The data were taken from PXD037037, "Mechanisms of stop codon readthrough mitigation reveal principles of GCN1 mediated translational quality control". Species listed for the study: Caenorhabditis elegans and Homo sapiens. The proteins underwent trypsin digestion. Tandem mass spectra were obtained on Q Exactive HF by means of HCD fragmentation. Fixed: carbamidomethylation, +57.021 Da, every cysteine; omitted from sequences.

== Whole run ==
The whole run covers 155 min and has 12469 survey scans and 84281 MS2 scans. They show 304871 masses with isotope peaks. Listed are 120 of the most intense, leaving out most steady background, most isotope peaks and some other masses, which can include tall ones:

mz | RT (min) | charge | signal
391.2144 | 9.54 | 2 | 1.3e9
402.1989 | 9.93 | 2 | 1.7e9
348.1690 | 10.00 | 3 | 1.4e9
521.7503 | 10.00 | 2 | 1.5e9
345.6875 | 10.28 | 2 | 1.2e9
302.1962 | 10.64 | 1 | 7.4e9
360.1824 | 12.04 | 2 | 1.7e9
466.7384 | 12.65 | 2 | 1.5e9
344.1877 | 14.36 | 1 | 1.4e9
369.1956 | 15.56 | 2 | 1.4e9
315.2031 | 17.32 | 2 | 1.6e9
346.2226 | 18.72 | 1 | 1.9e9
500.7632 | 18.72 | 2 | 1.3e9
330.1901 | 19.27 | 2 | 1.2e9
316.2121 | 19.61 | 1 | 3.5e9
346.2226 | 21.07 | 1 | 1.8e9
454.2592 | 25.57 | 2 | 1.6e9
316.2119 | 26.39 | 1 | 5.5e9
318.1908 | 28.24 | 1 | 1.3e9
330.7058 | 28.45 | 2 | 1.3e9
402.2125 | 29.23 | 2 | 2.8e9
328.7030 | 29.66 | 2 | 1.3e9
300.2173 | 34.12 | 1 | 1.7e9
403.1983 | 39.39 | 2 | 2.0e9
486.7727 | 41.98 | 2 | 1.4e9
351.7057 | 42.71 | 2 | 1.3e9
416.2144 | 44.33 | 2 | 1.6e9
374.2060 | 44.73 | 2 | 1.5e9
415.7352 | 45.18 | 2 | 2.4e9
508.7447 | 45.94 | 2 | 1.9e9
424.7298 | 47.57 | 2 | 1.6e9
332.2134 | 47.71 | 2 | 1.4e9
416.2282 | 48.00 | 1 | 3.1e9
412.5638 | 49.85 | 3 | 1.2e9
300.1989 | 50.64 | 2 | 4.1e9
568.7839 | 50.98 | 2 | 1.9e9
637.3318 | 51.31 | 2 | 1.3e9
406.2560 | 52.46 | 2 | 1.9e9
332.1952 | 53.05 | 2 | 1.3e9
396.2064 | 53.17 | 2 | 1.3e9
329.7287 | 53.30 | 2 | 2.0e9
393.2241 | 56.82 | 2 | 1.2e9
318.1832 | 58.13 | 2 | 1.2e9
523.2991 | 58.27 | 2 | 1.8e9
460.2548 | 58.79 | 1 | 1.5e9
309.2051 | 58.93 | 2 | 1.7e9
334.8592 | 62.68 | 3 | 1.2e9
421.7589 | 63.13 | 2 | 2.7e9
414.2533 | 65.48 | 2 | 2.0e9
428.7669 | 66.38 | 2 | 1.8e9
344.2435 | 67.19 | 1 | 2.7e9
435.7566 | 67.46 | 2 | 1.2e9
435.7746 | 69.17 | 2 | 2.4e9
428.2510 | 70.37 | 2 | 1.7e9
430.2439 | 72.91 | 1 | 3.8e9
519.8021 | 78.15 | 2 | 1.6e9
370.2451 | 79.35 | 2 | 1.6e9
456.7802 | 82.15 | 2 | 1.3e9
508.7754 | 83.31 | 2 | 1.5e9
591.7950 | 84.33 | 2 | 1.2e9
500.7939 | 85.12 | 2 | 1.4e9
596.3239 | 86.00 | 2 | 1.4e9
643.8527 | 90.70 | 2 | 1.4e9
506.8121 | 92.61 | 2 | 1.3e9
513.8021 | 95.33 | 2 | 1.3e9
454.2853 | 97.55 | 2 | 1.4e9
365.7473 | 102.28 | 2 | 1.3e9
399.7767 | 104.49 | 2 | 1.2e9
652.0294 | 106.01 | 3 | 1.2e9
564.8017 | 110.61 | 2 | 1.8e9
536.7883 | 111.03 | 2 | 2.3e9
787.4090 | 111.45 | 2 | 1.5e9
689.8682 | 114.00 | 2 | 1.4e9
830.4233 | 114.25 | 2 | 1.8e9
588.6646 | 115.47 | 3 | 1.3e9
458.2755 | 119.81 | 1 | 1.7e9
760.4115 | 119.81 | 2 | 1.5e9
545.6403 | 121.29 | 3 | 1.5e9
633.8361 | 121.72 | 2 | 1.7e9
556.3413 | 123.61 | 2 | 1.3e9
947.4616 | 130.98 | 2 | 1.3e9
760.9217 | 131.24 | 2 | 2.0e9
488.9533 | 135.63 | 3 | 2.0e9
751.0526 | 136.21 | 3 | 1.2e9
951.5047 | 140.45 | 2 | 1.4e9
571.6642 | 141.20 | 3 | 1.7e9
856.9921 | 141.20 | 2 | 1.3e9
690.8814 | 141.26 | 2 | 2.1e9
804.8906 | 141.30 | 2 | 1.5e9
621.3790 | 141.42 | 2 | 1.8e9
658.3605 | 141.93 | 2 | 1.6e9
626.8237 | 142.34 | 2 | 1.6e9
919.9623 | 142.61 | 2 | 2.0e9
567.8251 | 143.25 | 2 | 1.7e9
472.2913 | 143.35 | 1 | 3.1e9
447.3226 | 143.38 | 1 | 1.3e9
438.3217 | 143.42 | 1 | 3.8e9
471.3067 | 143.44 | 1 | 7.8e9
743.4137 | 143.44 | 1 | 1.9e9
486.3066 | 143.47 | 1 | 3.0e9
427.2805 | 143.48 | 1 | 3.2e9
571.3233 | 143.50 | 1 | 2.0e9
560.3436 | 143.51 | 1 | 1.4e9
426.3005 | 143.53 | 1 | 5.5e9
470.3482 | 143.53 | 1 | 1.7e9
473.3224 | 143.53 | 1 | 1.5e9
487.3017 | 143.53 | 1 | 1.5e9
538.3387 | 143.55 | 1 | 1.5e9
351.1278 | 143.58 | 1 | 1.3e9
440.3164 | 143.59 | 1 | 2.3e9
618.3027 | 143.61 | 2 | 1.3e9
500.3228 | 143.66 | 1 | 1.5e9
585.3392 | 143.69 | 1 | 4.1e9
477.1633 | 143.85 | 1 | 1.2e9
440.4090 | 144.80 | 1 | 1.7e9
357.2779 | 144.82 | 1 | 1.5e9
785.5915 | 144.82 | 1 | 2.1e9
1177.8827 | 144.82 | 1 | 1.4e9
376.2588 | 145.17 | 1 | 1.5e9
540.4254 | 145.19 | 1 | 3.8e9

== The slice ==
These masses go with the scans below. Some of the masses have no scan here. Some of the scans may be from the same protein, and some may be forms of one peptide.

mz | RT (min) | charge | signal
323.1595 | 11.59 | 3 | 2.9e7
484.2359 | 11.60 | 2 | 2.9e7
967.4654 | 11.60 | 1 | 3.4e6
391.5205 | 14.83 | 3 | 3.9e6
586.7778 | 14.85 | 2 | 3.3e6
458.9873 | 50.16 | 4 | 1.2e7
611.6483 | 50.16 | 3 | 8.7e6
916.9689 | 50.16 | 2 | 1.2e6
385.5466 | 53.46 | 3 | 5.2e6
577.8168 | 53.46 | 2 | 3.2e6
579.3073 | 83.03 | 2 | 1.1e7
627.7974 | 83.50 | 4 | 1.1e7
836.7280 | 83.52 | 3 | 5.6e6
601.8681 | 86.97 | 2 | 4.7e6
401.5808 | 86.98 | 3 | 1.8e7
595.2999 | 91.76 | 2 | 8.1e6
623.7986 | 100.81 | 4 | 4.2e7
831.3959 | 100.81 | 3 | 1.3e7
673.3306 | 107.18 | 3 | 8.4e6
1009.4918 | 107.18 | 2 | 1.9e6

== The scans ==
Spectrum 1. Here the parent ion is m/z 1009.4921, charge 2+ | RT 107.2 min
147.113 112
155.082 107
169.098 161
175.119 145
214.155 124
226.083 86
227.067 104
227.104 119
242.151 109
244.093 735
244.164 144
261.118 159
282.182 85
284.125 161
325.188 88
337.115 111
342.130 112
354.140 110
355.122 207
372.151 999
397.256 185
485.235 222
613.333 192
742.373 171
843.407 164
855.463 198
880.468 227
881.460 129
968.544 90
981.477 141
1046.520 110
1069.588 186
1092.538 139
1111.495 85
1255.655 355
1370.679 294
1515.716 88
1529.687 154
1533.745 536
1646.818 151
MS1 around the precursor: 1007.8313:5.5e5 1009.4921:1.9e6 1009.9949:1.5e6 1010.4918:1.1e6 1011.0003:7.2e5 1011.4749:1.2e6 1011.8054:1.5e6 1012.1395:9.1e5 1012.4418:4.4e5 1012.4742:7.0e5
Identified fragments: y1+ +K 147.11, y3+ +HL 397.26, y5+ +SE 613.33, y6+ +E 742.37, y7+ +I 855.46, y8+ +I 968.54, y9+ +T 1069.59, y11+ +GE 1255.66, y12+ +D 1370.68, y13+ +Y 1533.75, y14+ +I 1646.82, b2+ +DQ 244.09, b3+ +Q 372.15, b4+ +I 485.24, b2-H2O+ 226.08, b2-NH3+ 227.07, b3-H2O+ 354.14, b3-NH3+ 355.12, internal QI-CO 214.16, internal QI 242.15
Top candidate: DQQIYDGETIIESEHLK
Confidence: almost certain, 99%
Alternatives: none found

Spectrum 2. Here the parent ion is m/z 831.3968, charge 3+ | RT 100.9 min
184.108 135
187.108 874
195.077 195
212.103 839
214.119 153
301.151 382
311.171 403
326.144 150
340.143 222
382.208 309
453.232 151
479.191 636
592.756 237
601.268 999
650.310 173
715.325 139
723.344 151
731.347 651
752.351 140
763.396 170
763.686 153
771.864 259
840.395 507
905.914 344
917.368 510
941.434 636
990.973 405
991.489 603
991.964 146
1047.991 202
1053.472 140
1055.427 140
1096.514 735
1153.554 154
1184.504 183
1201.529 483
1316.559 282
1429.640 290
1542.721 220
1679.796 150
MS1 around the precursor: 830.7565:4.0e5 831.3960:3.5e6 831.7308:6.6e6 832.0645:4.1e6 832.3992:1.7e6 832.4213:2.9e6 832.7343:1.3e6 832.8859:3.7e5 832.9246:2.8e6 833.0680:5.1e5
Identified fragments: y4+ 479.19, y8+ 917.37, y10+ +QR 1201.53, y10++ 601.27, y11+ +D 1316.56, y12+ +I 1429.64, y12++ 715.33, y13+ +L 1542.72, y13++ 771.86, y14+ +H 1679.80, y14++ 840.40, y15++ +M 905.91, y16++ +A 941.43, y17++ +V 990.97, y18++ +N 1047.99, y19++ +P 1096.51, y19+++ 731.35, b2+ +SV 187.11, b3+ +N 301.15, y10-NH3+ 1184.50, y10-NH3++ 592.76, internal NP-CO 184.11, internal NP 212.10, internal VN 214.12, internal VNP 311.17, internal NPN 326.14, internal AMH 340.14, internal PNVA 382.21, internal AMHL 453.23, internal PNVAMH 650.31
Top candidate: SVNPNVAMHLIDQRPPEDCGDK
Confidence: almost certain, 99%
Alternatives: none found

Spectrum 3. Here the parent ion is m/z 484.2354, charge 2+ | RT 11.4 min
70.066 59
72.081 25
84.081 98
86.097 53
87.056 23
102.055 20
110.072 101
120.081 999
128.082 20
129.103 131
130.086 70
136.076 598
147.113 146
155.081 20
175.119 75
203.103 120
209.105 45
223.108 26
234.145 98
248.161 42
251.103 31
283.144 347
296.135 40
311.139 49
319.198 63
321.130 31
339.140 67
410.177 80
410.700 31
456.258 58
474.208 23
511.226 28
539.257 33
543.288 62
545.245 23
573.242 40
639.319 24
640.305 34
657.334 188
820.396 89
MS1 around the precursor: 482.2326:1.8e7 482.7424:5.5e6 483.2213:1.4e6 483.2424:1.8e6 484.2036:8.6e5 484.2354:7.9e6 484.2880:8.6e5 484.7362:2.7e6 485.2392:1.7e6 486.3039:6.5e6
Identified fragments: y1+ +K 147.11, y2+ +T 248.16, y3+ +A 319.20, y4+ +H 456.26, y5+ +S 543.29, y6+ +N 657.33, y7+ +Y 820.40, y7++ 410.70, b2+ +FY 311.14, y1-H2O+ 129.10, y1-NH3+ 130.09, y6-H2O+ 639.32, y6-NH3+ 640.31, a2+ 283.14, internal HA 209.11, internal SHA 296.14, internal NSH-H2O 321.13, internal NSH 339.14, internal NSHA 410.18, K-NH3 immonium 84.08, N immonium 87.06, H immonium 110.07, F immonium 120.08, Y immonium 136.08
Top candidate: FYNSHATK
Confidence: almost certain, 99%
Alternatives: none found

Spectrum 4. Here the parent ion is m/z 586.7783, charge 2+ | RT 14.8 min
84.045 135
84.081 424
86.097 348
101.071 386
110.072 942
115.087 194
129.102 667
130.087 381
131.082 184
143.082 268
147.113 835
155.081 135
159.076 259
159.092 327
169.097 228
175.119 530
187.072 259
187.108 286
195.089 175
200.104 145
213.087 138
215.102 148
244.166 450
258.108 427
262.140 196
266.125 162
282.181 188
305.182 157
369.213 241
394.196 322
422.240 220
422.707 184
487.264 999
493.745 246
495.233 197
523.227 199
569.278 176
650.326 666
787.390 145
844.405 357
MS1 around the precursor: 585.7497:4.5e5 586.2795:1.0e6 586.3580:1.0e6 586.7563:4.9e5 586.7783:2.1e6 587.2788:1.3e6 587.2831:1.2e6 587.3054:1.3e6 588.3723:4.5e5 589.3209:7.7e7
Identified fragments: y1+ +R 175.12, y4+ +PSQ 487.26, y5+ +Y 650.33, y6+ +H 787.39, y6++ 394.20, y7+ +G 844.41, y7++ 422.71, y9++ +AA 493.75, b2+ +AD 187.07, b3+ +A 258.11, b6+ +AGH 523.23, a2+ 159.08, a6+ 495.23, internal AA-CO 115.09, internal AA 143.08, internal GH 195.09, internal AAG 200.10, internal AGH 266.13, Q-NH3 immonium 84.05, Q immonium 101.07, H immonium 110.07
Top candidate: ADAAGHYPSQR
Confidence: almost certain, 99%
Alternatives: none found

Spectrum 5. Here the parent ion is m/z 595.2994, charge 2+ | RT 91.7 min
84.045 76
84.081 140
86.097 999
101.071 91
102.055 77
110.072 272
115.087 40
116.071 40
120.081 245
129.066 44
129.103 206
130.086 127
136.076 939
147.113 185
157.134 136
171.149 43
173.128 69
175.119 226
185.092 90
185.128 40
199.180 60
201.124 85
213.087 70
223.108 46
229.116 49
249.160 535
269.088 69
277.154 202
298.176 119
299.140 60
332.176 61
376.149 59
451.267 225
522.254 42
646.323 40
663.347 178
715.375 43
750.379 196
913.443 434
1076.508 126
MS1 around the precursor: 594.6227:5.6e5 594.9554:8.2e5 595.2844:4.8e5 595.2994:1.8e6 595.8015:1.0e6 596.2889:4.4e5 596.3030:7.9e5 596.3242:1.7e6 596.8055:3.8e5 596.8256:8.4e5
Identified fragments: y1+ +R 175.12, y3+ +YL 451.27, y5+ +PD 663.35, y5++ 332.18, y6+ +S 750.38, y7+ +Y 913.44, y8+ +Y 1076.51, b2+ +IY 277.15, y5-NH3+ 646.32, a2+ 249.16, internal SP 185.09, internal PD 213.09, internal PDY 376.15, L/I immonium 86.10, Y immonium 136.08
Top candidate: IYYSPDYLR
Confidence: almost certain, 99%
Alternatives: none found

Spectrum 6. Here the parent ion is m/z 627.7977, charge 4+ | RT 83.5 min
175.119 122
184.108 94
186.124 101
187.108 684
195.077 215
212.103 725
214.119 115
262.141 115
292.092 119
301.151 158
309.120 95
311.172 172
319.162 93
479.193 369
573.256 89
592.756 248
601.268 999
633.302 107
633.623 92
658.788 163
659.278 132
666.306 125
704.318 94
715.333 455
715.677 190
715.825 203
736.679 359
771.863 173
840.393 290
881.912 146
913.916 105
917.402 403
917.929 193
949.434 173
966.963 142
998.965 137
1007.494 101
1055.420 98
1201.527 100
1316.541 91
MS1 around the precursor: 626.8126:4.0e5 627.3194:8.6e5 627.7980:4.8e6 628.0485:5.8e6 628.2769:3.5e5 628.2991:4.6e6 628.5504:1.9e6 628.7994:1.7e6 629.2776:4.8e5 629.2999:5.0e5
Against scan 2, this peptide measures about 15.99 Da heavier. Recurring here: that scan's b3+, y4+, y10+, y10++, y11+, y12++, y13++ and y14++. Moved by the same mass, divided by the ion's charge: that scan's y15++ to 913.92, y16++ to 949.43, y17++ to 998.97, y19+++ to 736.68.
Identified fragments: y2+ +DK 262.14, y3+ +G 319.16, y4+ +C 479.19, y10+ 1201.53, y10++ 601.27, y11+ +D 1316.54, y11++ 658.79, y12++ +I 715.33, y13++ +L 771.86, y14++ +H 840.39, y15++ +M[Oxidation] 913.92, y16++ +A 949.43, y17++ +V 998.97, y17+++ 666.31, y19+++ +PN 736.68, b2+ +SV 187.11, b3+ +N 301.15, y10-NH3++ 592.76, y15-CH4SO++ 881.91, y17-CH4SO++ 966.96, internal NP-CO 184.11, internal VN-CO 186.12, internal NP 212.10, internal VN 214.12, internal VNP 311.17
Top candidate: SVNPNVAM[Oxidation]HLIDQRPPEDCGDK
Confidence: almost certain, 99%
Alternatives: none found

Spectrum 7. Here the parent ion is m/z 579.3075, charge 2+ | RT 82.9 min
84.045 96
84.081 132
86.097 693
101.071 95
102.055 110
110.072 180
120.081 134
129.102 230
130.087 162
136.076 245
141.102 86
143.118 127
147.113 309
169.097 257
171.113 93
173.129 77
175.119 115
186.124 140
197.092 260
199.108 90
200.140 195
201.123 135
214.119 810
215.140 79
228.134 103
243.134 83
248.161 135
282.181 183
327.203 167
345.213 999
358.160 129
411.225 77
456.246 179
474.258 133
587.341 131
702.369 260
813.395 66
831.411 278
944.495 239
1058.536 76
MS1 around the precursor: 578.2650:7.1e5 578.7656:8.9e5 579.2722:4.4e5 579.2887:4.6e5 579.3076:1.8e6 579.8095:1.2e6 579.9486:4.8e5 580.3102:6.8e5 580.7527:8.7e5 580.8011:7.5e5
Identified fragments: y1+ +K 147.11, y2+ +T 248.16, y3+ +P 345.21, y4+ +E 474.26, y5+ +I 587.34, y6+ +D 702.37, y7+ +E 831.41, y8+ +L 944.50, y9+ +N 1058.54, b2+ +VN 214.12, b3+ +L 327.20, b4+ +E 456.25, b7+ +DIE 813.40, y1-H2O+ 129.10, y1-NH3+ 130.09, b2-NH3+ 197.09, a2+ 186.12, internal PT-CO 171.11, internal PT 199.11, internal NL-CO 200.14, internal LE-CO 215.14, internal NL 228.13, internal LE 243.13, internal LED 358.16, E-H2O immonium 84.05, K-NH3 immonium 84.08, L/I immonium 86.10, E immonium 102.06
Top candidate: VNLEDIEPTK
Confidence: almost certain, 99%
Alternatives: none found

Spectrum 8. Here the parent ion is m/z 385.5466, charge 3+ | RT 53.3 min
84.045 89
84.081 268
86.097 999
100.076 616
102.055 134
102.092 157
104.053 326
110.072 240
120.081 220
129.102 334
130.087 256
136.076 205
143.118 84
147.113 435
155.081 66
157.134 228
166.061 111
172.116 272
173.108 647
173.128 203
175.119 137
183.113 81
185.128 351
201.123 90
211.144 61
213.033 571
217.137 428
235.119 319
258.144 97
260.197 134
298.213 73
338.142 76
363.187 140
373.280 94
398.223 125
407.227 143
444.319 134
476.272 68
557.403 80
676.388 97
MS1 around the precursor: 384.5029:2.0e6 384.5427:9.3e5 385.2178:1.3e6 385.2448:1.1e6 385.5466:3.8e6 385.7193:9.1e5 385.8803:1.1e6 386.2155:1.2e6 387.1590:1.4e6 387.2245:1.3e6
Identified fragments: y1+ +K 147.11, y3+ +SE 363.19, y4+ +I 476.27, y6+ +TV 676.39, y7++ +H 407.23, y1-H2O+ 129.10, y1-NH3+ 130.09, y2-H2O+ 258.14, y7-H2O++ 398.22, a2+ 217.14, E-H2O immonium 84.05, K-NH3 immonium 84.08, L/I immonium 86.10, E immonium 102.06, M immonium 104.05, H immonium 110.07
Top candidate: MLPHTVISEK
Confidence: almost certain, 99%
Alternatives: none found

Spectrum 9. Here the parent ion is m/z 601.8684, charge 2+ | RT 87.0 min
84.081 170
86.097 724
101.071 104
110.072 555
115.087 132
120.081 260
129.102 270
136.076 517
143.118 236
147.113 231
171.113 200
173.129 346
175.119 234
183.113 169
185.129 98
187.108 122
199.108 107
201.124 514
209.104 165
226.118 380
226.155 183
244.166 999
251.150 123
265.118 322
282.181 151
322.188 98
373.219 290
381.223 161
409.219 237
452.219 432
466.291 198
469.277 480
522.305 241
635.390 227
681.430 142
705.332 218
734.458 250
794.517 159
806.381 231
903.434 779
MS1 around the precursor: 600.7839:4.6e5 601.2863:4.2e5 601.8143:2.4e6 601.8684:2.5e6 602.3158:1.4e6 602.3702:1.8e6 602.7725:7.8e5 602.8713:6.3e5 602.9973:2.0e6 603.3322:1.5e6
Identified fragments: y1+ +K 147.11, y2+ +P 244.17, y4+ +PQ 469.28, y6+ +LV 681.43, y7+ +L 794.52, y8++ +H 466.29, b2+ +SL 201.12, b4+ +AH 409.22, b5+ +L 522.31, b6+ +L 635.39, b7+ +V 734.46, y1-H2O+ 129.10, y2-H2O+ 226.16, b2-H2O+ 183.11, a2+ 173.13, a4+ 381.22, internal LA 185.13, internal AH 209.10, internal PQ 226.12, internal HL 251.15, internal LAH 322.19, K-NH3 immonium 84.08, L/I immonium 86.10, Q immonium 101.07, H immonium 110.07
Top candidate: SLAHLLVPQPK
Confidence: almost certain, 99%
Alternatives: none found

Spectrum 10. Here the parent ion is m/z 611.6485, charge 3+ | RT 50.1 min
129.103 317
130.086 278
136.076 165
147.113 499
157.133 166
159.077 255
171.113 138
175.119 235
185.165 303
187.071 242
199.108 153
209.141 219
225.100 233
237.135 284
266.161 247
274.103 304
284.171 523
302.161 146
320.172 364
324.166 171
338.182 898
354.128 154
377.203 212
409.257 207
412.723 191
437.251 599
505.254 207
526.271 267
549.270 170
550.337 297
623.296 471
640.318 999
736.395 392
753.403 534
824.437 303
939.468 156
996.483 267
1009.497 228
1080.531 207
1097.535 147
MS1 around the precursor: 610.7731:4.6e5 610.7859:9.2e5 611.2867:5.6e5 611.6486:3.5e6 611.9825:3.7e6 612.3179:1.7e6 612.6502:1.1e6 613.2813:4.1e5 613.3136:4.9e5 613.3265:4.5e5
Identified fragments: y1+ +K 147.11, y2+ +H 284.17, y4+ +NQ 526.27, y5+ +N 640.32, y6+ +L 753.40, y6++ 377.20, y7+ +A 824.44, y7++ 412.72, y8+ +D 939.47, y9+ +G 996.48, y10+ +T 1097.54, y10++ 549.27, b3+ +LSH 338.18, b4+ +V 437.25, b5+ +L 550.34, b7+ +GE 736.40, b10+ +TGD 1009.50, b10++ 505.25, b11+ +A 1080.53, y1-H2O+ 129.10, y1-NH3+ 130.09, y2-H2O+ 266.16, y5-NH3+ 623.30, b3-H2O+ 320.17, a4+ 409.26, internal TG 159.08, internal LG 171.11, internal GE 187.07, internal HV-CO 209.14, internal SH 225.10, internal HV 237.14, internal TGD 274.10, internal SHV 324.17
Top candidate: LSHVLGETGDALNNQHK
Confidence: almost certain, 99%
Alternatives: none found

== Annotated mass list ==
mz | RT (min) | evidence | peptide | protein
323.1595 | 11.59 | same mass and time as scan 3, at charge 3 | FYNSHATK | nduf-6
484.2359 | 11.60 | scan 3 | FYNSHATK | nduf-6
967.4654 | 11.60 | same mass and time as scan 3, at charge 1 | FYNSHATK | nduf-6
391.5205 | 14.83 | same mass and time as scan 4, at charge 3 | ADAAGHYPSQR | uaf-2
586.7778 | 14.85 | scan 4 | ADAAGHYPSQR | uaf-2
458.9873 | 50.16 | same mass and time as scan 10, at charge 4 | LSHVLGETGDALNNQHK | clu-1
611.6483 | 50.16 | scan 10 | LSHVLGETGDALNNQHK | clu-1
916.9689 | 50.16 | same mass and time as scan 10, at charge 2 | LSHVLGETGDALNNQHK | clu-1
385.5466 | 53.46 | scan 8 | MLPHTVISEK | clu-1
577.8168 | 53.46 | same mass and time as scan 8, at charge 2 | MLPHTVISEK | clu-1
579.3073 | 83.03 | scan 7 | VNLEDIEPTK | kin-36
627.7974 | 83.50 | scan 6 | SVNPNVAM[Oxidation]HLIDQRPPEDCGDK | nduf-6
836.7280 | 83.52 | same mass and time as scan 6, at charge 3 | SVNPNVAM[Oxidation]HLIDQRPPEDCGDK | nduf-6
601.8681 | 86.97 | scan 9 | SLAHLLVPQPK | clu-1
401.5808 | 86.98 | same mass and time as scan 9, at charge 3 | SLAHLLVPQPK | clu-1
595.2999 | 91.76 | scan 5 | IYYSPDYLR | kin-36
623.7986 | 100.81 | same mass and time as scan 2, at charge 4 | SVNPNVAMHLIDQRPPEDCGDK | nduf-6
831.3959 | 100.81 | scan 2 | SVNPNVAMHLIDQRPPEDCGDK | nduf-6
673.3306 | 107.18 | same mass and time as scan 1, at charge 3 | DQQIYDGETIIESEHLK | kin-36
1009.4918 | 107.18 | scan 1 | DQQIYDGETIIESEHLK | kin-36

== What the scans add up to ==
- Scans 1, 5 and 7: 3 peptides of Protein kinase domain-containing protein (kin-36, O44561). These scans cover residues 262-278, 362-371 and 482-490 of its 553 residues.
- Scans 2, 3 and 6: 2 peptides of Probable NADH dehydrogenase [ubiquinone] iron-sulfur protein 6, mitochondrial (nduf-6, Q19724). These scans cover residues 65-86 and 122-129 of its 140 residues.
- Scans 8, 9 and 10: 3 peptides of Clustered mitochondria protein homolog (clu-1, P34466). These scans cover residues 194-204, 529-538 and 998-1014 of its 1247 residues.